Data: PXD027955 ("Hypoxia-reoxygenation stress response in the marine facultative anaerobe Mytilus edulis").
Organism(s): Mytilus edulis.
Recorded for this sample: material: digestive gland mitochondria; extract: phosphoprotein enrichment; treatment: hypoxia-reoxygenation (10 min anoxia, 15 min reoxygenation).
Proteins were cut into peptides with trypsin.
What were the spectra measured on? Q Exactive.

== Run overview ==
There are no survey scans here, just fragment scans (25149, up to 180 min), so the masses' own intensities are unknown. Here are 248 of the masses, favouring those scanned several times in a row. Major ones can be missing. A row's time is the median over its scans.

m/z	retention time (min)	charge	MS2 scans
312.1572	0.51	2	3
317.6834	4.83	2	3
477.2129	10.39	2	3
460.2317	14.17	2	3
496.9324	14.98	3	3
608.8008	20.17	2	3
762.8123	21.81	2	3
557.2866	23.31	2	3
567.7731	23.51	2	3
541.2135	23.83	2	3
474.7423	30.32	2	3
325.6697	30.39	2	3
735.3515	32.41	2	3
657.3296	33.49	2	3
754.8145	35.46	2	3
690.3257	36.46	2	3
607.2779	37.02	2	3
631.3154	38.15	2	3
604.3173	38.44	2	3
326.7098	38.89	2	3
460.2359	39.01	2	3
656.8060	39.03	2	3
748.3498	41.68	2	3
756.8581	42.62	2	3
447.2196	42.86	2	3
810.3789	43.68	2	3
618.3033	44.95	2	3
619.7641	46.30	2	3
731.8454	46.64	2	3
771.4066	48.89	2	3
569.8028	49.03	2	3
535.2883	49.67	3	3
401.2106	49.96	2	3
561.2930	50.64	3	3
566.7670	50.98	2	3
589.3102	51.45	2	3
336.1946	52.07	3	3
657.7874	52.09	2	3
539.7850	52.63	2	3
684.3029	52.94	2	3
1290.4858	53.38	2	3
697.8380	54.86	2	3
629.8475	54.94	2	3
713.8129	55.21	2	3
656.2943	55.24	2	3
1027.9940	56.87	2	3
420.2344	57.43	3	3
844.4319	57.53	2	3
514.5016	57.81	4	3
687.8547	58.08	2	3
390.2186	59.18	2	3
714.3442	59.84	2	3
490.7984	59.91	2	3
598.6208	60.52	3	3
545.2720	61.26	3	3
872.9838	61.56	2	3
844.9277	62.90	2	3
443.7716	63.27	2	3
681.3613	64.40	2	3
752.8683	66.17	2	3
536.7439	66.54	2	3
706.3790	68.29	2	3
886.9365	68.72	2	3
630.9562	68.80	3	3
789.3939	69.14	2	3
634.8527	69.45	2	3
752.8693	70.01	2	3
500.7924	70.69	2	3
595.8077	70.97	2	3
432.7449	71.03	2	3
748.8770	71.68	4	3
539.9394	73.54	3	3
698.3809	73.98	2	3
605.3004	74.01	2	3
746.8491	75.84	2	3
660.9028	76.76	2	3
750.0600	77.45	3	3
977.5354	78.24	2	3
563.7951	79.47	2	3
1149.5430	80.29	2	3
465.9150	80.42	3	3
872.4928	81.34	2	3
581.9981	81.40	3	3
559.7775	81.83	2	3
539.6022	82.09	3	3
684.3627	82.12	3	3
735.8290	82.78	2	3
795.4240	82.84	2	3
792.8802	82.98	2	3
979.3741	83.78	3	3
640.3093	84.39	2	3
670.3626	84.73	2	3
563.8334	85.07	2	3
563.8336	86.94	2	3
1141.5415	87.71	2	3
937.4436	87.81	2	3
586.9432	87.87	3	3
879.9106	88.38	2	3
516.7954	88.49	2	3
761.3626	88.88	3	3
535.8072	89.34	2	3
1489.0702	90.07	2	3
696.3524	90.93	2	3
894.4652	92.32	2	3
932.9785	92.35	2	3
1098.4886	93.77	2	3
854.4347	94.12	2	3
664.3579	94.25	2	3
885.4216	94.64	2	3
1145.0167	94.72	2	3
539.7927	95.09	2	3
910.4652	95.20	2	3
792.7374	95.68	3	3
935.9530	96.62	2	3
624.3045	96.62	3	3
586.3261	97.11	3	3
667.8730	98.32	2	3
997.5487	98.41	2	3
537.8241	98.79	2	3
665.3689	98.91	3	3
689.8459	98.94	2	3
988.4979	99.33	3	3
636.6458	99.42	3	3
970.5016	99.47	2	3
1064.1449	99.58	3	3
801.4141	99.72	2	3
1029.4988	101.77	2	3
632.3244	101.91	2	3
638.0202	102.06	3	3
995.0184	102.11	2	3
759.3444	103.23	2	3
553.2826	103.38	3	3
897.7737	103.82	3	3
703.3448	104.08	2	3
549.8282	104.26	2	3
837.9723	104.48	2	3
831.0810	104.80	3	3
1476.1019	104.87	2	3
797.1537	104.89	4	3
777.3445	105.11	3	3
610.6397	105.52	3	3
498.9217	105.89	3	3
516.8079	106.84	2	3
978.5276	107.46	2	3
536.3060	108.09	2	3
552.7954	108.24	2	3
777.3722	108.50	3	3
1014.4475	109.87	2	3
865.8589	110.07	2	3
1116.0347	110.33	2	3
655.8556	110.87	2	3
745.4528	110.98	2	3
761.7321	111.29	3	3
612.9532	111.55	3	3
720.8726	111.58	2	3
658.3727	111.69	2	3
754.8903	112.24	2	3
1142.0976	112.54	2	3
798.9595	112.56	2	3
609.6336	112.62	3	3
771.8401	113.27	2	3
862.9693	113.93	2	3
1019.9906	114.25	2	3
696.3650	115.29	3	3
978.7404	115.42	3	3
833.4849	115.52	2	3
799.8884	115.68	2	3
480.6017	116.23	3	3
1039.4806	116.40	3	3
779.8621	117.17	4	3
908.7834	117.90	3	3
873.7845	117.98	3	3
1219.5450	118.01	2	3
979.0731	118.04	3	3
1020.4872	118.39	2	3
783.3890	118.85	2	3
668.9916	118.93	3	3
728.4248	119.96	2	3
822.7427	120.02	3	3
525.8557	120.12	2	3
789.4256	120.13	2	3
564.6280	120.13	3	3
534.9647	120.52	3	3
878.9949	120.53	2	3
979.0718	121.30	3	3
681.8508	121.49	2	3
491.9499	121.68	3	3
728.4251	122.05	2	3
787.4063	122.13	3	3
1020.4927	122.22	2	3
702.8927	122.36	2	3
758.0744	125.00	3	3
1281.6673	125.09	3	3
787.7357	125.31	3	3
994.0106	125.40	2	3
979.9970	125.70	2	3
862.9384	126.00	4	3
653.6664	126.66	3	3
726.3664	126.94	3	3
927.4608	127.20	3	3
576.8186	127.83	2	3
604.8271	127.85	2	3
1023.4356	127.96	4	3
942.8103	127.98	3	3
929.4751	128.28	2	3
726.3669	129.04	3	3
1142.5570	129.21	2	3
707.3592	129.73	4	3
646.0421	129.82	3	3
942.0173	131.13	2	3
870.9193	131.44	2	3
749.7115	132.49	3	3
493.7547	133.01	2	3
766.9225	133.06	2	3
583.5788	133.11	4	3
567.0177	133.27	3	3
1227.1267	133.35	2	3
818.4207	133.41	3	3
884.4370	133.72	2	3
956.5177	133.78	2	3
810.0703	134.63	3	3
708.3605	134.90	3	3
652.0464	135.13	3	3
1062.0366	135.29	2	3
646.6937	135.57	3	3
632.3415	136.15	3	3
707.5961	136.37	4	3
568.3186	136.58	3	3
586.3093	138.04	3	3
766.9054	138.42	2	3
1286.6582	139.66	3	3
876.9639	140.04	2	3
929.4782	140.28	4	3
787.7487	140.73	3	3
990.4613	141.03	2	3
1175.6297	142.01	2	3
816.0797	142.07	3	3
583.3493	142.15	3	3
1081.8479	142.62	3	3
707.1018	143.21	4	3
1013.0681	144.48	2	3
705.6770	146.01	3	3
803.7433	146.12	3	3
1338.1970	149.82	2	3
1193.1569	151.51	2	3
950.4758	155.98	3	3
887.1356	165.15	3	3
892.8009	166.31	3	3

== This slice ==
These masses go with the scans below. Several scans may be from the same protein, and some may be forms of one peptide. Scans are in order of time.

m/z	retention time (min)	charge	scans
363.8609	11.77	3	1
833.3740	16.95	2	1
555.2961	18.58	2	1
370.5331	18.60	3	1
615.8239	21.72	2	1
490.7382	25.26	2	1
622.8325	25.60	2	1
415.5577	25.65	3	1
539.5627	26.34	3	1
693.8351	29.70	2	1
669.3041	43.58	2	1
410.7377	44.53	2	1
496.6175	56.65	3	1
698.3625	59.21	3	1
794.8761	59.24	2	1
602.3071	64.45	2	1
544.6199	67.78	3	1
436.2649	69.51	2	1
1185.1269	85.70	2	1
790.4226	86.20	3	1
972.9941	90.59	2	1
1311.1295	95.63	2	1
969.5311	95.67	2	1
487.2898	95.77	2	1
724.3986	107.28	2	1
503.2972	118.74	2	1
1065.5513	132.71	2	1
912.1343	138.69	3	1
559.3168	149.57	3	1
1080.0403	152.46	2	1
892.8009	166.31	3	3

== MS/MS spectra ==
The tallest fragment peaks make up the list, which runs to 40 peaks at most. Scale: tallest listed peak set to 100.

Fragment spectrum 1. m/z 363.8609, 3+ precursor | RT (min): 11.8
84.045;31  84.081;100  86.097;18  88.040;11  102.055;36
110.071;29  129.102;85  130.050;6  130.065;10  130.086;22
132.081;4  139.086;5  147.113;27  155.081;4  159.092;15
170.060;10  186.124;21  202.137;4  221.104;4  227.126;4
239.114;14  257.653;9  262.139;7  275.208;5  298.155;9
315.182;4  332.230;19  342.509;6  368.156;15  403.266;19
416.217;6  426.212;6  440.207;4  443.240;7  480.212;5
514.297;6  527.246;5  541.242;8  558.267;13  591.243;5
Match: KWQDEAGKK
P(correct): 0.99
Protein: RP-L3e (MEDL_31145, A0A8S3S6J4)
Fragment matches: y1 = 147.113 | y2 = 275.208 | y3 = 332.230 | y4 = 403.266 | y4++ = 202.137 | b2 = 315.182 | b3 = 443.240 | b4 = 558.267 | y1-H2O = 129.102 | y1-NH3 = 130.086 | y5-H2O = 514.297 | y5-H2O++ = 257.653 | b2-NH3 = 298.155 | b3-NH3 = 426.212 | b4-NH3 = 541.242 | immonium E-H2O = 84.045 | immonium K-NH3 = 84.081 | immonium D = 88.040 | immonium E = 102.055 | immonium W = 159.092

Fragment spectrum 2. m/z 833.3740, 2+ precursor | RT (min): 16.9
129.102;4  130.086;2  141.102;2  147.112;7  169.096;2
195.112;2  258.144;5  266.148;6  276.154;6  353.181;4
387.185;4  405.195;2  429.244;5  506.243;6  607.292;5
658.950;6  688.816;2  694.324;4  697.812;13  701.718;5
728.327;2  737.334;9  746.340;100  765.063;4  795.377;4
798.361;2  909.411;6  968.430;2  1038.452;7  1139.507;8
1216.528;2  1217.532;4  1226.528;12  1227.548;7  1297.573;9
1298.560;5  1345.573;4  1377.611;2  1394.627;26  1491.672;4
Match: SSPPASSE(+14.02)NTSTTEEK
P(correct): 0.55
Alternatives: something else (0.45)
Protein: LEM domain-containing protein (MEDL_29971, A0A8S3S4I4), if the peptide is right
Fragment matches: y1 = 147.112 | y2 = 276.154 | y3 = 405.195 | y4 = 506.243 | y5 = 607.292 | y6 = 694.324 | y7 = 795.377 | y8 = 909.411 | y10 = 1139.507 | y11 = 1226.528 | y12 = 1297.573 | y13 = 1394.627 | y13++ = 697.812 | y14 = 1491.672 | y14++ = 746.340 | y1-H2O = 129.102 | y1-NH3 = 130.086 | y2-H2O = 258.144 | y3-H2O = 387.185 | y13-NH3 = 1377.611 | y13-H2O++ = 688.816 | y14-H2O++ = 737.334 | internal PA-CO = 141.102 | internal PA = 169.096 | internal PP = 195.112 | internal PPA = 266.148 | internal SPPA = 353.181

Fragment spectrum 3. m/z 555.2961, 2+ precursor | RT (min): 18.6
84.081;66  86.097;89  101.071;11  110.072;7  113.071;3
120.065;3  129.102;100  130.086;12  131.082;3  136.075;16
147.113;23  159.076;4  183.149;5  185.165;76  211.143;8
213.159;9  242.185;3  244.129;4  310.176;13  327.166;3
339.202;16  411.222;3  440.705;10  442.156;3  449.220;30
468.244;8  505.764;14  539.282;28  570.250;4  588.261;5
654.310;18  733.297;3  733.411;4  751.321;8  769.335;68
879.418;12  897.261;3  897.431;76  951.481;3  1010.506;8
Match: VIKDDAGTYK
P(correct): 0.99
Protein: NCAM (MEDL_9544, A0A8S3QLI7)
Fragment matches: y1 = 147.113 | y2 = 310.176 | y3 = 411.222 | y4 = 468.244 | y5 = 539.282 | y6 = 654.310 | y7 = 769.335 | y8 = 897.431 | y8++ = 449.220 | y9 = 1010.506 | y9++ = 505.764 | b2 = 213.159 | y1-H2O = 129.102 | y1-NH3 = 130.086 | y7-H2O = 751.321 | y8-H2O = 879.418 | y8-NH3++ = 440.705 | a2 = 185.165 | internal GT-CO = 131.082 | internal GT = 159.076 | internal IK = 242.185 | internal KD = 244.129 | immonium K-NH3 = 84.081 | immonium L/I = 86.097 | immonium Y = 136.075

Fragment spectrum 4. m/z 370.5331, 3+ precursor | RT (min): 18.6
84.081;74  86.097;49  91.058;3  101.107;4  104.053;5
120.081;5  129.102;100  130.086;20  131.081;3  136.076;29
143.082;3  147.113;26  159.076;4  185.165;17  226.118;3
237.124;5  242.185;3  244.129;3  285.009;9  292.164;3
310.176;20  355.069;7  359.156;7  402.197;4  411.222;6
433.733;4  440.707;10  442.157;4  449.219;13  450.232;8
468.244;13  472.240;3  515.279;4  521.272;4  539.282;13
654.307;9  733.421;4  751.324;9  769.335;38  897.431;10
Same neutral mass as scan 3, in a different charge state and at about the same time. The peaks in common include that scan's y2, y3, y4, y5, y6, y7, y8 and y8++.
Match: VIKDDAGTYK
P(correct): 0.99
Protein: NCAM (MEDL_9544, A0A8S3QLI7)
Fragment matches: y1 = 147.113 | y2 = 310.176 | y3 = 411.222 | y4 = 468.244 | y5 = 539.282 | y6 = 654.307 | y7 = 769.335 | y8 = 897.431 | y8++ = 449.219 | y1-H2O = 129.102 | y1-NH3 = 130.086 | y2-H2O = 292.164 | y4-H2O = 450.232 | y5-H2O = 521.272 | y7-H2O = 751.324 | y8-NH3++ = 440.707 | a2 = 185.165 | internal GT-CO = 131.081 | internal GT = 159.076 | internal IK = 242.185 | internal KD = 244.129 | internal KDD = 359.156 | internal IKDD = 472.240 | immonium K-NH3 = 84.081 | immonium L/I = 86.097 | immonium K = 101.107 | immonium Y = 136.076

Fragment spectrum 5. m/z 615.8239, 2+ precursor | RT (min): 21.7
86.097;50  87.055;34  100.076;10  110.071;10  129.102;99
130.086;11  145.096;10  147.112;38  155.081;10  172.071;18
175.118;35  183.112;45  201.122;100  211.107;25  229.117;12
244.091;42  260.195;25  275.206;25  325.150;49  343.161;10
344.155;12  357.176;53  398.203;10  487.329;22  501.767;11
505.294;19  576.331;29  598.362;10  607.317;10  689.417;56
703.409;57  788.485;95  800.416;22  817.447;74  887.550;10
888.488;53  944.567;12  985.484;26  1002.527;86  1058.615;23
Match: EVNANSEALKR
P(correct): 0.99
Protein: a variant or close relative of V-type proton ATPase subunit a (MEDL_43983, A0A8S3TBN6)
Fragment matches: y1 = 175.118 | y4 = 487.329 | y6 = 703.409 | y7 = 817.447 | y8 = 888.488 | y9 = 1002.527 | y9++ = 501.767 | b2 = 229.117 | b3 = 343.161 | y5-H2O = 598.362 | y7-NH3 = 800.416 | b2-H2O = 211.107 | b3-H2O = 325.150 | a2 = 201.122 | immonium L/I = 86.097 | immonium N = 87.055
Looks chimeric with: ATNGVVLATEKK [z=2] - y1 = 147.112 | y2 = 275.206 | b4 = 344.155 | y4 = 505.294 | y5 = 576.331 | y6 = 689.417 | y7 = 788.485 | y8 = 887.550 | y9 = 944.567 | y10 = 1058.615

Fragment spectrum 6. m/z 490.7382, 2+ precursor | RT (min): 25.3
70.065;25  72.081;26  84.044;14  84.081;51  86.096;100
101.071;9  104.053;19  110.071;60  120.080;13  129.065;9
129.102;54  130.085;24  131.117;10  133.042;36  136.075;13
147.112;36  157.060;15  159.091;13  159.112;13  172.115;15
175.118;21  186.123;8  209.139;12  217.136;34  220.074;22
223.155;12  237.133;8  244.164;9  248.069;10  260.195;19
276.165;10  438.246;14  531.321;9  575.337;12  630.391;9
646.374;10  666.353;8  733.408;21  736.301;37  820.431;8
Match: C(+57.02)SSASVELK
P(correct): 0.99
Protein: PIGT (MEDL_1361, A0A8S3PQI4)
Fragment matches: y1 = 147.112 | y2 = 260.195 | y5 = 575.337 | y6 = 646.374 | y7 = 733.408 | y8 = 820.431 | b2 = 248.069 | y1-H2O = 129.102 | y1-NH3 = 130.085 | a1 = 133.042 | a2 = 220.074 | immonium V = 72.081 | immonium E-H2O = 84.044 | immonium K-NH3 = 84.081 | immonium L/I = 86.096

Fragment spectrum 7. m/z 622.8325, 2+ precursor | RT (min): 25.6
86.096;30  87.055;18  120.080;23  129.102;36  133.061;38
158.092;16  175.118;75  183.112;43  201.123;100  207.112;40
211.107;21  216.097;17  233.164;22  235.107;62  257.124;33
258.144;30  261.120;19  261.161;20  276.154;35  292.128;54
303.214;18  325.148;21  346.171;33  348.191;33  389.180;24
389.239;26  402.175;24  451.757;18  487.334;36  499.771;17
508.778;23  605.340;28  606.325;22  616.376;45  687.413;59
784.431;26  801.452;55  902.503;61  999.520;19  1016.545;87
Match: EVNTNAEALKR
P(correct): 0.99
Protein: V-type proton ATPase subunit a (MEDL_43983, A0A8S3TBN6)
Fragment matches: y1 = 175.118 | y2 = 303.214 | y4 = 487.334 | y5 = 616.376 | y6 = 687.413 | y7 = 801.452 | y8 = 902.503 | y8++ = 451.757 | y9 = 1016.545 | y9++ = 508.778 | y1-NH3 = 158.092 | y7-NH3 = 784.431 | y9-NH3 = 999.520 | y9-H2O++ = 499.771 | b2-H2O = 211.107 | b3-H2O = 325.148 | a2 = 201.123 | internal NT = 216.097 | immonium L/I = 86.096 | immonium N = 87.055

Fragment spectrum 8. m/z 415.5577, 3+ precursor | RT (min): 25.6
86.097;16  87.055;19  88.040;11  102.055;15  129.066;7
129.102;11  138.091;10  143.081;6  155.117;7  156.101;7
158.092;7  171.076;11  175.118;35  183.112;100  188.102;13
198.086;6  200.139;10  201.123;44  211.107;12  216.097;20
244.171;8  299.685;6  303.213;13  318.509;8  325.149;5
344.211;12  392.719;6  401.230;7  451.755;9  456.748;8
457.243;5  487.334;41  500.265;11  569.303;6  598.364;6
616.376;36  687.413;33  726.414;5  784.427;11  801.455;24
The same neutral mass as scan 7, at another charge and at about the same time. The peaks in common include that scan's y1, y2, y4, y5, y6, y7 and y8++.
Match: EVNTNAEALKR
P(correct): 0.99
Protein: V-type proton ATPase subunit a (MEDL_43983, A0A8S3TBN6)
Fragment matches: y1 = 175.118 | y2 = 303.213 | y4 = 487.334 | y4++ = 244.171 | y5 = 616.376 | y6 = 687.413 | y6++ = 344.211 | y7 = 801.455 | y7++ = 401.230 | y8++ = 451.755 | y1-NH3 = 158.092 | y3-NH3++ = 200.139 | y5-H2O = 598.364 | y5-H2O++ = 299.685 | y7-NH3 = 784.427 | y7-NH3++ = 392.719 | y9-NH3++ = 500.265 | b2-H2O = 211.107 | b3-H2O = 325.149 | a1 = 102.055 | a2 = 201.123 | internal NT-CO = 188.102 | internal NT-H2O = 198.086 | internal NT = 216.097 | immonium L/I = 86.097 | immonium N = 87.055

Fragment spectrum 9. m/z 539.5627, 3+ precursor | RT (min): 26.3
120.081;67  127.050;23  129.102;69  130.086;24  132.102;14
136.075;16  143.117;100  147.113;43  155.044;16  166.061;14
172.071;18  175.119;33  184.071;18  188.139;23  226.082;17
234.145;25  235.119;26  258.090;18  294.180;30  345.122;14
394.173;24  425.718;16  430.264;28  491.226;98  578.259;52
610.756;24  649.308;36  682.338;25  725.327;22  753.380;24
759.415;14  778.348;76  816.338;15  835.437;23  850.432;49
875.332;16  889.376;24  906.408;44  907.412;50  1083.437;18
Match: GNQPHNDEFSPC(+57.02)SK
P(correct): 0.99
Protein: ADAM10 (MEDL_12930, A0A8S3QYU6)
Fragment matches: y1 = 147.113 | y2 = 234.145 | y3 = 394.173 | y4 = 491.226 | y5 = 578.259 | y6 = 725.327 | y9 = 1083.437 | y10++ = 610.756 | b2 = 172.071 | y1-H2O = 129.102 | y1-NH3 = 130.086 | b2-NH3 = 155.044 | b8-NH3 = 875.332 | internal SPC(+57.02) = 345.122 | immonium F = 120.081

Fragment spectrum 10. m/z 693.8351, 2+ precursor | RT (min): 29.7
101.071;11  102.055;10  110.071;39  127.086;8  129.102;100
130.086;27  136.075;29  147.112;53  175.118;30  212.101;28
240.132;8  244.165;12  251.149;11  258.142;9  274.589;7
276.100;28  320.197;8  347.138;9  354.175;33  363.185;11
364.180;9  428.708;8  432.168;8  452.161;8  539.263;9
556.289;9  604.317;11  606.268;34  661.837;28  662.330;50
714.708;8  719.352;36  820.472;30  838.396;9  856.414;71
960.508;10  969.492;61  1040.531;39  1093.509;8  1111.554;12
Match: AGM(+15.99)AALHLNESEK
P(correct): 0.99
Protein: long-chain-fatty-acid--CoA ligase (MEDL_19201, A0A8S3R9D1)
Fragment matches: y1 = 147.112 | y3 = 363.185 | y5 = 606.268 | y6 = 719.352 | y7 = 856.414 | y7++ = 428.708 | y8 = 969.492 | y9 = 1040.531 | y10 = 1111.554 | y10++ = 556.289 | b3 = 276.100 | b4 = 347.138 | y1-H2O = 129.102 | y1-NH3 = 130.086 | y2-H2O = 258.142 | y7-H2O = 838.396 | b3-CH4SO = 212.101 | b5-CH4SO = 354.175 | b7-CH4SO = 604.317 | b11-H2O = 1093.509 | a2 = 101.071 | prec-CH4SO++ = 661.837 | internal LH = 251.149 | immonium E = 102.055 | immonium H = 110.071

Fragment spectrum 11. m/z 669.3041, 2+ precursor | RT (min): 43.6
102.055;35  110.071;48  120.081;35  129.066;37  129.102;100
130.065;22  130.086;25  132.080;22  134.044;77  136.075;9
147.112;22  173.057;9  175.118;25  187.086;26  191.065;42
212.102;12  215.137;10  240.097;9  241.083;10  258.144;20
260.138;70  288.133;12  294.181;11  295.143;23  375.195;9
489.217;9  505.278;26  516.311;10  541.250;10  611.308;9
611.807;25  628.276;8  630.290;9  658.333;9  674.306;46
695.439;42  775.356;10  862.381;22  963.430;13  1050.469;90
Match: TWSTSTPSDEAR
P(correct): 0.99
Protein: Uncharacterized protein (MEDL_52813, A0A8S3U4T1)
Fragment matches: y1 = 175.118 | y3 = 375.195 | y6 = 674.306 | y7 = 775.356 | y8 = 862.381 | y9 = 963.430 | y10 = 1050.469 | b2 = 288.133 | a2 = 260.138 | immonium E = 102.055

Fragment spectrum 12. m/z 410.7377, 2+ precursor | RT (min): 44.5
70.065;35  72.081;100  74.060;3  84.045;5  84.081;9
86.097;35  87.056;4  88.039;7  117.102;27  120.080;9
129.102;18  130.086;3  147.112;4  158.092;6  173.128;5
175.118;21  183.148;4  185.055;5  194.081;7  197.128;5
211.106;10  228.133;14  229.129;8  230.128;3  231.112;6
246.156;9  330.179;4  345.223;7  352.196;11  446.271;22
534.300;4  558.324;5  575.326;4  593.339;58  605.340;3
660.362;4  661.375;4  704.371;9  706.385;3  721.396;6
Match: VQFTVAR
P(correct): 0.99
Protein: RP-L3e (MEDL_31145, A0A8S3S6J4)
Fragment matches: y1 = 175.118 | y2 = 246.156 | y3 = 345.223 | y4 = 446.271 | y5 = 593.339 | y6 = 721.396 | b2 = 228.133 | y1-NH3 = 158.092 | y2-NH3 = 229.129 | y6-NH3 = 704.371 | y6-H2O++ = 352.196 | b2-NH3 = 211.106 | immonium V = 72.081 | immonium T = 74.060 | immonium Q-NH3 = 84.045 | immonium F = 120.080

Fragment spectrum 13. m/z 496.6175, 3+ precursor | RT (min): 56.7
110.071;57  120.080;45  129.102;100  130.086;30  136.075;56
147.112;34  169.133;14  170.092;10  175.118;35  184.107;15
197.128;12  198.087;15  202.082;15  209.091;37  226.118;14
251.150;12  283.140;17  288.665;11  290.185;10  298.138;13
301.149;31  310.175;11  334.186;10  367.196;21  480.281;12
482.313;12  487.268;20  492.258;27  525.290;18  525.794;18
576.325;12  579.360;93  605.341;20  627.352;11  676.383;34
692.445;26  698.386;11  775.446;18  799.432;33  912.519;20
Match: NKPVHLTAFIGYK
P(correct): 0.99
Protein: RP-L3e (MEDL_31145, A0A8S3S6J4)
Fragment matches: y1 = 147.112 | y2 = 310.175 | y3 = 367.196 | y4 = 480.281 | y5 = 627.352 | y6 = 698.386 | y7 = 799.432 | y8 = 912.519 | y9++ = 525.290 | b5 = 576.325 | b5++ = 288.665 | y1-H2O = 129.102 | y1-NH3 = 130.086 | b2-NH3 = 226.118 | internal PVH = 334.186 | immonium H = 110.071 | immonium F = 120.080 | immonium Y = 136.075 | y9++ 13C = 525.794

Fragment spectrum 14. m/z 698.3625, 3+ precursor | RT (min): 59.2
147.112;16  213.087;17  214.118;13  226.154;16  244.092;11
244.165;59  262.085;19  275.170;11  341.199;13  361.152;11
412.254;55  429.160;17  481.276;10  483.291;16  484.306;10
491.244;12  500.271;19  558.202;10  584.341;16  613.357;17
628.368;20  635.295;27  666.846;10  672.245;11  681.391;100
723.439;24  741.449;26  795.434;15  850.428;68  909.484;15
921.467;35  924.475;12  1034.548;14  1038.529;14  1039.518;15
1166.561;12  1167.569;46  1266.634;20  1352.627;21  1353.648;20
Match: KEELKIPDTDENPTAPAPK
P(correct): 0.99
Protein: V-type proton ATPase subunit a (MEDL_43983, A0A8S3TBN6)
Fragment matches: y1 = 147.112 | y2 = 244.165 | y4 = 412.254 | y5 = 483.291 | y6 = 584.341 | y7 = 681.391 | y7++ = 341.199 | y8 = 795.434 | y9 = 924.475 | y13 = 1352.627 | b4 = 500.271 | b5 = 628.368 | b6 = 741.449 | y2-H2O = 226.154 | b6-H2O = 723.439 | internal PD = 213.087 | internal EN = 244.092 | internal PDTD = 429.160 | internal PDTDE = 558.202 | internal PDTDEN = 672.245

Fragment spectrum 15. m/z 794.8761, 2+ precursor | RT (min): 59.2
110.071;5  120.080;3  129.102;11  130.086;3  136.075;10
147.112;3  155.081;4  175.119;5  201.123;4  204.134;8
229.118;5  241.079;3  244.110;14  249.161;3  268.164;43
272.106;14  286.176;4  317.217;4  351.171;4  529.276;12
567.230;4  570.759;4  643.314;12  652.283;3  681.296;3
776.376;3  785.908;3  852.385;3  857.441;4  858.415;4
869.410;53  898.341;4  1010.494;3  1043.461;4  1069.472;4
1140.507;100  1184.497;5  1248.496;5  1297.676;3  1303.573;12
Match: ATLYPC(+71.04)PENPQER
P(correct): 0.75
Alternatives: something else (0.25)
Protein: V-type proton ATPase subunit a (MEDL_43983, A0A8S3TBN6), if the peptide is right
Fragment matches: y1 = 175.119 | y4 = 529.276 | y5 = 643.314 | y7 = 869.410 | y8 = 1043.461 | y9 = 1140.507 | y9++ = 570.759 | y10 = 1303.573 | y10++ = 652.283 | b3 = 286.176 | y7-NH3 = 852.385 | b2-H2O = 155.081 | b3-H2O = 268.164 | internal PC(+71.04)-CO = 244.110 | internal PC(+71.04) = 272.106 | immonium Y = 136.075

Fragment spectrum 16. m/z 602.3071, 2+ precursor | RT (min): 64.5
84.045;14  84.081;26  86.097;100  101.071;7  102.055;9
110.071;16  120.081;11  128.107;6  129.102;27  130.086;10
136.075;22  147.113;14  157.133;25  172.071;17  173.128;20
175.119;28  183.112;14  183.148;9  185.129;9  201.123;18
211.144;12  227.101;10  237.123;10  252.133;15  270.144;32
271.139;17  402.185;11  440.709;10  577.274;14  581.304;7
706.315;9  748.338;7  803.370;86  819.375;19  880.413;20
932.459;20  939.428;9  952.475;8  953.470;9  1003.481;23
Match: VTSLPEIC(+57.02)ER
P(correct): 0.99
Protein: DOCK9_10_11 (MEDL_69289, A0A8S3VSX7)
Fragment matches: y1 = 175.119 | y4 = 577.274 | y5 = 706.315 | y6 = 803.370 | y6++ = 402.185 | y8 = 1003.481 | b2 = 201.123 | b2-H2O = 183.112 | b3-H2O = 270.144 | a2 = 173.128 | internal LP-CO = 183.148 | internal LP = 211.144 | internal PE = 227.101 | immonium E-H2O = 84.045 | immonium L/I = 86.097 | immonium E = 102.055

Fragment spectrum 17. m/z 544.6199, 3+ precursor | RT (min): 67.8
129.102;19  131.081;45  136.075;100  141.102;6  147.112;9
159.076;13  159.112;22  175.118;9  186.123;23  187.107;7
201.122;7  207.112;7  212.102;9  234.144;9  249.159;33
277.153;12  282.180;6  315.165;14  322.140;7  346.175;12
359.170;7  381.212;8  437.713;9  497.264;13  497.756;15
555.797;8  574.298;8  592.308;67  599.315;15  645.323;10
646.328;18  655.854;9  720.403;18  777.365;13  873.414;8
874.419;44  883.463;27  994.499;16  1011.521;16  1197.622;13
Match: SAYLSVQYKPNFSK
P(correct): 0.99
Protein: NCAM (MEDL_9544, A0A8S3QLI7)
Fragment matches: y1 = 147.112 | y2 = 234.144 | y3 = 381.212 | y5 = 592.308 | y6 = 720.403 | y7 = 883.463 | y8 = 1011.521 | y9++ = 555.797 | y10 = 1197.622 | y10++ = 599.315 | y11++ = 655.854 | b2 = 159.076 | b3 = 322.140 | y1-H2O = 129.102 | y5-H2O = 574.298 | y8-NH3 = 994.499 | y8-H2O++ = 497.264 | y8-NH3++ = 497.756 | a2 = 131.081 | internal SV-CO = 159.112 | internal SV = 187.107 | internal LS = 201.122 | internal PN = 212.102 | internal YL-CO = 249.159 | internal YL = 277.153 | internal SVQ = 315.165 | internal PNF = 359.170 | immonium Y = 136.075

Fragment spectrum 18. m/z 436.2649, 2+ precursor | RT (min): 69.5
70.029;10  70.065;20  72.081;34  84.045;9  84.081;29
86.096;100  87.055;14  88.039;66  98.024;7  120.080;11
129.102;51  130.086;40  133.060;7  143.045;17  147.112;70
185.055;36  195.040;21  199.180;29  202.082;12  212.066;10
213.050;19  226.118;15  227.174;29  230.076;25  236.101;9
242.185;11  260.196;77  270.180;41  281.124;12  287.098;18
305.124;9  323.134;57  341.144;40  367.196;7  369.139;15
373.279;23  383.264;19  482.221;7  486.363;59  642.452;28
Match: DNGVLIIK
P(correct): 0.99
Protein: NCAM (MEDL_9544, A0A8S3QLI7)
Fragment matches: y1 = 147.112 | y2 = 260.196 | y3 = 373.279 | y4 = 486.363 | y6 = 642.452 | b2 = 230.076 | b3 = 287.098 | y1-H2O = 129.102 | y1-NH3 = 130.086 | y2-H2O = 242.185 | b2-H2O = 212.066 | b2-NH3 = 213.050 | b4-NH3 = 369.139 | b5-NH3 = 482.221 | a1 = 88.039 | a2 = 202.082 | internal LI-CO = 199.180 | internal LI = 227.174 | internal GVL = 270.180 | internal GVLI = 383.264 | immonium V = 72.081 | immonium K-NH3 = 84.081 | immonium L/I = 86.096 | immonium N = 87.055

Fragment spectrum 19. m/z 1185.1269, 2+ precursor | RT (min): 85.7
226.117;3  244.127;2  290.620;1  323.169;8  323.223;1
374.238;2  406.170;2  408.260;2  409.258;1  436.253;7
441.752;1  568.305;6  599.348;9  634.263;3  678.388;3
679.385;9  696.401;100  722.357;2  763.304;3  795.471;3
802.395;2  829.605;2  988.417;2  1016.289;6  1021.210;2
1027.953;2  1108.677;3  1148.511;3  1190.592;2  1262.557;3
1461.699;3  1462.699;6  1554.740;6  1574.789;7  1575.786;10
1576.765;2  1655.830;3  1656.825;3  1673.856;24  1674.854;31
Match: STDKSDEKDAALTVLVPPQINK
P(correct): 0.90
Protein: NCAM (MEDL_9544, A0A8S3QLI7)
Fragment matches: y3 = 374.238 | y5 = 599.348 | y6 = 696.401 | y7 = 795.471 | y10 = 1108.677 | b6 = 634.263 | b7 = 763.304 | b11 = 1148.511 | b14 = 1461.699 | b15 = 1574.789 | b16 = 1673.856 | y2-NH3 = 244.127 | y6-NH3 = 679.385 | b9-H2O = 988.417 | b14-H2O++ = 722.357 | b16-H2O = 1655.830 | b16-NH3 = 1656.825 | internal PQ = 226.117 | internal PPQ = 323.169 | internal PPQI = 436.253 | b15 13C = 1575.786 | b16 13C = 1674.854

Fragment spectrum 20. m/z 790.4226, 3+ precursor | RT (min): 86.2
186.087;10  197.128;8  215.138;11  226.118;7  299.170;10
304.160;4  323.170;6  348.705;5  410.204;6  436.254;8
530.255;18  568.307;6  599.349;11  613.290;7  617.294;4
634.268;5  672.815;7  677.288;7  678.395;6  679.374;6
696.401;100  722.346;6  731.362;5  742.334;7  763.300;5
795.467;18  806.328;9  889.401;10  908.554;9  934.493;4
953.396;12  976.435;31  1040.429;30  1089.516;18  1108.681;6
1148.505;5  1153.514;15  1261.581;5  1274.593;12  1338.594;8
The same neutral mass as scan 19, in a different charge state and at about the same time. The peaks in common include that scan's b6, b7, b11, y5, y6, y7 and y10.
Match: STDKSDEKDAALTVLVPPQINK
P(correct): 0.90
Protein: NCAM (MEDL_9544, A0A8S3QLI7)
Fragment matches: y5 = 599.349 | y6 = 696.401 | y6++ = 348.705 | y7 = 795.467 | y8 = 908.554 | y10 = 1108.681 | b6 = 634.268 | b7 = 763.300 | b11 = 1148.505 | b12 = 1261.581 | b14++ = 731.362 | b18++ = 934.493 | y6-NH3 = 679.374 | b13-H2O++ = 672.815 | b14-H2O++ = 722.346 | internal VP = 197.128 | internal LT = 215.138 | internal PQ = 226.118 | internal PPQ = 323.170 | internal PPQI = 436.254

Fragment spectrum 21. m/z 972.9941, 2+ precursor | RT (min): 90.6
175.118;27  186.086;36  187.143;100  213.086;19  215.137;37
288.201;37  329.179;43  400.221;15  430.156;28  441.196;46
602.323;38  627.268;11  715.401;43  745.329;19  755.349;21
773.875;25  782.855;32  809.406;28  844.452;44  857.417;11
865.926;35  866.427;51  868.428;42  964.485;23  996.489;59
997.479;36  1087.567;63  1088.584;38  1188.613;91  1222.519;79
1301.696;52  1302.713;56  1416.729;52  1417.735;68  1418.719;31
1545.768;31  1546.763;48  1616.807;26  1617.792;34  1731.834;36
Match: TINAEDLTDKELANELR
P(correct): 0.99
Protein: LEM domain-containing protein (MEDL_29971, A0A8S3S4I4)
Fragment matches: y1 = 175.118 | y2 = 288.201 | y5 = 602.323 | y6 = 715.401 | y7 = 844.452 | y9 = 1087.567 | y10 = 1188.613 | y11 = 1301.696 | y12 = 1416.729 | y13 = 1545.768 | y14 = 1616.807 | y15++ = 865.926 | b2 = 215.137 | b3 = 329.179 | b4 = 400.221 | y15-NH3++ = 857.417 | b6-NH3 = 627.268 | a2 = 187.143 | prec-NH3++ = 964.485 | internal NA = 186.086 | internal NAED = 430.156 | y15++ 13C = 866.427 | y12 13C = 1417.735 | y13 13C = 1546.763

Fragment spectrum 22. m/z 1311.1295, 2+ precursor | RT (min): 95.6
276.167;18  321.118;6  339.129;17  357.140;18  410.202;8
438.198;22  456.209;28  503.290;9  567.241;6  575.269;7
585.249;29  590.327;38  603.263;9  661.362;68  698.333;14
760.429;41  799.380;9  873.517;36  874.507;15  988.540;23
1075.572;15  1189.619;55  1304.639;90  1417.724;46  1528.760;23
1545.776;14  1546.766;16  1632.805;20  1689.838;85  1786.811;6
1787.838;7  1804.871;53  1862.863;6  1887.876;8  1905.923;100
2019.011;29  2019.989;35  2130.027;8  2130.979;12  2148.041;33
Match: EGTSVEITDGSQIDNSDIVASQVTR
P(correct): 0.99
Protein: NCAM (MEDL_9544, A0A8S3QLI7)
Fragment matches: y2 = 276.167 | y4 = 503.290 | y5 = 590.327 | y6 = 661.362 | y7 = 760.429 | y8 = 873.517 | y9 = 988.540 | y10 = 1075.572 | y11 = 1189.619 | y12 = 1304.639 | y13 = 1417.724 | y14 = 1545.776 | y15 = 1632.805 | y16 = 1689.838 | y17 = 1804.871 | y18 = 1905.923 | y19 = 2019.011 | y20 = 2148.041 | b6 = 603.263 | y14-NH3 = 1528.760 | y17-NH3 = 1787.838 | y20-H2O = 2130.027 | b4-H2O = 357.140 | b5-H2O = 456.209 | b6-H2O = 585.249 | b7-H2O = 698.333 | b8-H2O = 799.380 | a6 = 575.269

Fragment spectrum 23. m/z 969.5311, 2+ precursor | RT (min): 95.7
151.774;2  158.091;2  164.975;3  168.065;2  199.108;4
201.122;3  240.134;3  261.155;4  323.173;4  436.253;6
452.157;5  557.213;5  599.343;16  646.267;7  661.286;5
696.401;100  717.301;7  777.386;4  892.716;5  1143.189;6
Against scan 20, the neutral mass is about 431.20 Da lighter. The peaks in common include that scan's y5 and y6. Shifted by that mass: scan 20's b11 to 717.301 (b7 here).
Match: SDEKDAALTVLVPPQINK
P(correct): 0.90
Protein: NCAM (MEDL_9544, A0A8S3QLI7)
Fragment matches: y2 = 261.155 | y5 = 599.343 | y6 = 696.401 | b6 = 646.267 | b7 = 717.301 | b5-H2O = 557.213 | internal TV = 201.122 | internal PPQI = 436.253

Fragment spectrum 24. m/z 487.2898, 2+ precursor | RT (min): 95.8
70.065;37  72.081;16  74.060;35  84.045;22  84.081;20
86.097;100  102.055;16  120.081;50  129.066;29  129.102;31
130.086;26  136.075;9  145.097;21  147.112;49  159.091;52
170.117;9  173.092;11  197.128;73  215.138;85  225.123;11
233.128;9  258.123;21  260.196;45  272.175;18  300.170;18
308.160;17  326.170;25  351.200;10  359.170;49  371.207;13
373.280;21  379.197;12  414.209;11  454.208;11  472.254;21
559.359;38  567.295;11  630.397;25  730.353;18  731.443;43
Match: EITAWIIK
P(correct): 0.99
Protein: V-type proton ATPase subunit a (MEDL_43983, A0A8S3TBN6)
Fragment matches: y1 = 147.112 | y2 = 260.196 | y3 = 373.280 | y4 = 559.359 | y5 = 630.397 | y6 = 731.443 | y1-H2O = 129.102 | y1-NH3 = 130.086 | b2-H2O = 225.123 | b3-H2O = 326.170 | a1 = 102.055 | a2 = 215.138 | internal TA-CO = 145.097 | internal TA = 173.092 | internal AW = 258.123 | internal WI-CO = 272.175 | internal WI = 300.170 | internal TAW = 359.170 | internal AWI = 371.207 | internal ITAW = 472.254 | immonium T = 74.060 | immonium E-H2O = 84.045 | immonium K-NH3 = 84.081 | immonium L/I = 86.097 | immonium W = 159.091

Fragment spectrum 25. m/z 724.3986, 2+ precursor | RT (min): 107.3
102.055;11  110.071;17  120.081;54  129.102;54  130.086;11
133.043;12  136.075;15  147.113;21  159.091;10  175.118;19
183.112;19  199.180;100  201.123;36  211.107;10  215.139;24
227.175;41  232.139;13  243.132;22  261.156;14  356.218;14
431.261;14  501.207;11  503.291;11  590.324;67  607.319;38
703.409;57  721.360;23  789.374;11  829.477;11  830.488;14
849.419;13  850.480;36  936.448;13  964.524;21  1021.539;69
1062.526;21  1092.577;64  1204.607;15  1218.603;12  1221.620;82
Match: none found

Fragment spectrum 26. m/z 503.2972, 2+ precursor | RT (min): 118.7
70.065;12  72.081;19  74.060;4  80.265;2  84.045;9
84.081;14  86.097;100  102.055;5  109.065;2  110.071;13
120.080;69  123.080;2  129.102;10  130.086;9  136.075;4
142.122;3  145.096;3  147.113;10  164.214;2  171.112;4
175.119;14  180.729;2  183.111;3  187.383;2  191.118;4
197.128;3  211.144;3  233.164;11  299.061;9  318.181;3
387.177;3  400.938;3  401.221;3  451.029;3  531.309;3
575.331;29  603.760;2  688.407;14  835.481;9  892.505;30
Match: IGFITWLR
P(correct): 0.99
Protein: Very-long-chain (3R)-3-hydroxyacyl-CoA dehydratase (MEDL_3378, A0A8S3PYZ2)
Fragment matches: y1 = 175.119 | y4 = 575.331 | y5 = 688.407 | y6 = 835.481 | y7 = 892.505 | b2 = 171.112 | b3 = 318.181 | internal ITW = 401.221 | immonium T = 74.060 | immonium L/I = 86.097 | immonium F = 120.080

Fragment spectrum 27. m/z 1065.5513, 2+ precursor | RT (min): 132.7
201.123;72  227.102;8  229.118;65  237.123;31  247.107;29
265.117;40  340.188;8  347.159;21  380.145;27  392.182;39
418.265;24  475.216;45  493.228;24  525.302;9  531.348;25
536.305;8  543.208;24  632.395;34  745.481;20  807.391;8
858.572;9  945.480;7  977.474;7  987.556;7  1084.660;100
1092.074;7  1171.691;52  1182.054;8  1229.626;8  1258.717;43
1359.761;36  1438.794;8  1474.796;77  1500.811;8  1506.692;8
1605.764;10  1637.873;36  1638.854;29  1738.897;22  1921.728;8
Match: DIYTYDTSSPELLTLTAVK
P(correct): 0.99
Protein: Nodal modulator 3,Nodal modulator 1,Nodal modulator 2 (MEDL_1484, A0A8S3PQE1)
Fragment matches: y4 = 418.265 | y5 = 531.348 | y6 = 632.395 | y7 = 745.481 | y8 = 858.572 | y10 = 1084.660 | y11 = 1171.691 | y12 = 1258.717 | y13 = 1359.761 | y14 = 1474.796 | y15 = 1637.873 | y16 = 1738.897 | b2 = 229.118 | b3 = 392.182 | b4 = 493.228 | b4-H2O = 475.216 | a2 = 201.123 | internal PE = 227.102 | internal YT-CO = 237.123 | internal YT-H2O = 247.107 | internal YT = 265.117 | internal PEL = 340.188 | internal TYD = 380.145 | internal YTYD = 543.208

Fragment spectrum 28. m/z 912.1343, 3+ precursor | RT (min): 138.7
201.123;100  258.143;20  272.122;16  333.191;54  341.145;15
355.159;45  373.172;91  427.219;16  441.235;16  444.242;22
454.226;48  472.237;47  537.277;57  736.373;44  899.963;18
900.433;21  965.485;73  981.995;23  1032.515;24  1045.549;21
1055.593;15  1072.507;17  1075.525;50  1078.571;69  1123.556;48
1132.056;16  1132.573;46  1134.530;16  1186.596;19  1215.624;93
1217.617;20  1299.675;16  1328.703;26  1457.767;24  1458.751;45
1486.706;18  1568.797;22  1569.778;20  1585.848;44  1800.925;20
Match: SLGDVLSTYNVQELHLTQAQGFWK
P(correct): 0.99
Protein: PIGT (MEDL_1361, A0A8S3PQI4)
Fragment matches: y2 = 333.191 | y4 = 537.277 | y6 = 736.373 | y8 = 965.485 | y9 = 1078.571 | y10 = 1215.624 | y11 = 1328.703 | y12 = 1457.767 | y15++ = 899.963 | y18++ = 1075.525 | b2 = 201.123 | b3 = 258.143 | b4 = 373.172 | b5 = 472.237 | y13-NH3 = 1568.797 | y19-NH3++ = 1123.556 | b4-H2O = 355.159 | b5-H2O = 454.226 | b10-H2O = 1032.515 | b11-NH3 = 1132.573 | a5 = 444.242 | internal GDV = 272.122

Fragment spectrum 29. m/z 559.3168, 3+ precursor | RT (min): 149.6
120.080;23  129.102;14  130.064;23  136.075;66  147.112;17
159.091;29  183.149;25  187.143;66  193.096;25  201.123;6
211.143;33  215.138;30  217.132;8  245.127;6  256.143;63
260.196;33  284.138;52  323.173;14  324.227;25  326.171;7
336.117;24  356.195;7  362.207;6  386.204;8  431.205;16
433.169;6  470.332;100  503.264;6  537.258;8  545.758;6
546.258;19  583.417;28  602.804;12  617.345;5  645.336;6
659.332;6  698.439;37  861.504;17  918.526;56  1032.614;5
Match: TLFPWIGYDLPILK
P(correct): 0.90
Protein: long-chain-fatty-acid--CoA ligase (MEDL_19201, A0A8S3R9D1)
Fragment matches: y1 = 147.112 | y2 = 260.196 | y3++ = 187.143 | y4 = 470.332 | y5 = 583.417 | y6 = 698.439 | y7 = 861.504 | y8 = 918.526 | b2 = 215.138 | b3 = 362.207 | b5 = 645.336 | y1-H2O = 129.102 | a5 = 617.345 | internal LP-CO = 183.149 | internal LP = 211.143 | internal FP-CO = 217.132 | internal FP = 245.127 | internal PW-CO = 256.143 | internal PW = 284.138 | internal LPI = 324.227 | internal DLP = 326.171 | internal GYD = 336.117 | internal FPW = 431.205 | immonium F = 120.080 | immonium Y = 136.075 | immonium W = 159.091

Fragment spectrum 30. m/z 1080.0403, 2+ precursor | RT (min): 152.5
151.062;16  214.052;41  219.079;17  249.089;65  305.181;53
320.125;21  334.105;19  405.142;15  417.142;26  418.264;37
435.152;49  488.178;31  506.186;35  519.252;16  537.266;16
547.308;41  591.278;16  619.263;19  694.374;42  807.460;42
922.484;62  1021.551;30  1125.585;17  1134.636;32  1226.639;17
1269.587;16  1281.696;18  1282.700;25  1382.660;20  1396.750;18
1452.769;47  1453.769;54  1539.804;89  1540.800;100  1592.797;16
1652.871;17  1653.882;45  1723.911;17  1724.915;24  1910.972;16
Match: TM(+15.99)ADALSGNFLVDLFEISAK picked at isotope +1
P(correct): 0.95
Protein: long-chain-fatty-acid--CoA ligase (MEDL_19201, A0A8S3R9D1)
Fragment matches: y3 = 305.181 | y4 = 418.264 | y5 = 547.308 | y6 = 694.374 | y7 = 807.460 | y8 = 922.484 | y9 = 1021.551 | y10 = 1134.636 | y11 = 1281.696 | y13 = 1452.769 | y14 = 1539.804 | y15 = 1652.871 | y16 = 1723.911 | b2 = 249.089 | b3 = 320.125 | b4 = 435.152 | b5 = 506.186 | b4-H2O = 417.142 | b5-H2O = 488.178 | internal M(+15.99)A = 219.079 | internal M(+15.99)AD = 334.105 | internal M(+15.99)ADA = 405.142 | y11 13C = 1282.700 | y13 13C = 1453.769 | y14 13C = 1540.800 | y15 13C = 1653.882 | y16 13C = 1724.915

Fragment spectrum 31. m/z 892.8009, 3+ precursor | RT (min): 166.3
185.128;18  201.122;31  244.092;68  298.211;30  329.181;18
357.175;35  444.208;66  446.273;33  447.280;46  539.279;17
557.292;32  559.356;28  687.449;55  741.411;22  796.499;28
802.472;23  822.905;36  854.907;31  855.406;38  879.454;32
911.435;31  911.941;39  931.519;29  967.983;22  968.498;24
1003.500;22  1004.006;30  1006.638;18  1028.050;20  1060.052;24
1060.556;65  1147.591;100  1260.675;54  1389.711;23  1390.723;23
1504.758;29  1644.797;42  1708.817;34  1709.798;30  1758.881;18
Match: unknown

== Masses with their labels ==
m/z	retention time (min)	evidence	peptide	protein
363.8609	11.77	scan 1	KWQDEAGKK	RP-L3e (A0A8S3S6J4)
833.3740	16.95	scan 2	SSPPASSE(+14.02)NTSTTEEK (uncertain)	LEM domain-containing protein (A0A8S3S4I4), if the peptide is right
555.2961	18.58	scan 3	VIKDDAGTYK	NCAM (A0A8S3QLI7)
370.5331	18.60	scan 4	VIKDDAGTYK	NCAM (A0A8S3QLI7)
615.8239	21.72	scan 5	EVNANSEALKR	a variant or close relative of V-type proton ATPase subunit a (A0A8S3TBN6)
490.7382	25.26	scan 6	C(+57.02)SSASVELK	PIGT (A0A8S3PQI4)
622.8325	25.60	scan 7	EVNTNAEALKR	V-type proton ATPase subunit a (A0A8S3TBN6)
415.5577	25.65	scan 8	EVNTNAEALKR	V-type proton ATPase subunit a (A0A8S3TBN6)
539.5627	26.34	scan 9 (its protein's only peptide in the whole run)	GNQPHNDEFSPC(+57.02)SK	ADAM10 (A0A8S3QYU6) (rests on one peptide)
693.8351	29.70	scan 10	AGM(+15.99)AALHLNESEK	long-chain-fatty-acid--CoA ligase (A0A8S3R9D1)
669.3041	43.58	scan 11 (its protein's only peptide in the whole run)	TWSTSTPSDEAR	Uncharacterized protein (A0A8S3U4T1) (rests on one peptide)
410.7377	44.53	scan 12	VQFTVAR	RP-L3e (A0A8S3S6J4)
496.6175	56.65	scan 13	NKPVHLTAFIGYK	RP-L3e (A0A8S3S6J4)
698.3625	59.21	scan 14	KEELKIPDTDENPTAPAPK	V-type proton ATPase subunit a (A0A8S3TBN6)
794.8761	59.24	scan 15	ATLYPC(+71.04)PENPQER (uncertain)	V-type proton ATPase subunit a (A0A8S3TBN6), if the peptide is right
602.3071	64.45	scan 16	VTSLPEIC(+57.02)ER	DOCK9_10_11 (A0A8S3VSX7)
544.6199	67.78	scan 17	SAYLSVQYKPNFSK	NCAM (A0A8S3QLI7)
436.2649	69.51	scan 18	DNGVLIIK	NCAM (A0A8S3QLI7)
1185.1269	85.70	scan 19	STDKSDEKDAALTVLVPPQINK	NCAM (A0A8S3QLI7)
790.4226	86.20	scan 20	STDKSDEKDAALTVLVPPQINK	NCAM (A0A8S3QLI7)
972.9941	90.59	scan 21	TINAEDLTDKELANELR	LEM domain-containing protein (A0A8S3S4I4)
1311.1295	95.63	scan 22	EGTSVEITDGSQIDNSDIVASQVTR	NCAM (A0A8S3QLI7)
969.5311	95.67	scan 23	SDEKDAALTVLVPPQINK	NCAM (A0A8S3QLI7)
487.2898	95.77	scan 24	EITAWIIK	V-type proton ATPase subunit a (A0A8S3TBN6)
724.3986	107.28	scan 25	unassigned	-
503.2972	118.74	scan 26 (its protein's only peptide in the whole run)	IGFITWLR	Very-long-chain (3R)-3-hydroxyacyl-CoA dehydratase (A0A8S3PYZ2) (rests on one peptide)
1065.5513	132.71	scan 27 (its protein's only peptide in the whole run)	DIYTYDTSSPELLTLTAVK	Nodal modulator 3,Nodal modulator 1,Nodal modulator 2 (A0A8S3PQE1) (rests on one peptide)
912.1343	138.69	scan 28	SLGDVLSTYNVQELHLTQAQGFWK	PIGT (A0A8S3PQI4)
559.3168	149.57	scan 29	TLFPWIGYDLPILK	long-chain-fatty-acid--CoA ligase (A0A8S3R9D1)
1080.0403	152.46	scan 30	TM(+15.99)ADALSGNFLVDLFEISAK picked at isotope +1	long-chain-fatty-acid--CoA ligase (A0A8S3R9D1)
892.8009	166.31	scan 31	unassigned	-

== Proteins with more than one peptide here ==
- Scans 1, 12 and 13: 3 peptides of RP-L3e (MEDL_31145, A0A8S3S6J4). These scans cover residues 38-50, 136-144 and 262-268 of its 403 residues.
- Scans 3, 4, 17, 18, 19, 20, 22 and 23: 6 peptides of NCAM (MEDL_9544, A0A8S3QLI7). These scans cover residues 256-263, 265-274, 279-300, 331-355 and 392-405 of its 566 residues.
- Scans 5, 7, 8, 14 and 24: 4 peptides of V-type proton ATPase subunit a (MEDL_43983, A0A8S3TBN6) or of its close relatives. Scan 15 may belong here too.
- Scans 6 and 28: 2 peptides of PIGT (MEDL_1361, A0A8S3PQI4). These scans cover residues 24-47 and 185-193 of its 223 residues.
- Scans 10, 29 and 30: 3 peptides of long-chain-fatty-acid--CoA ligase (MEDL_19201, A0A8S3R9D1). These scans cover residues 26-39, 48-67 and 513-525 of its 610 residues.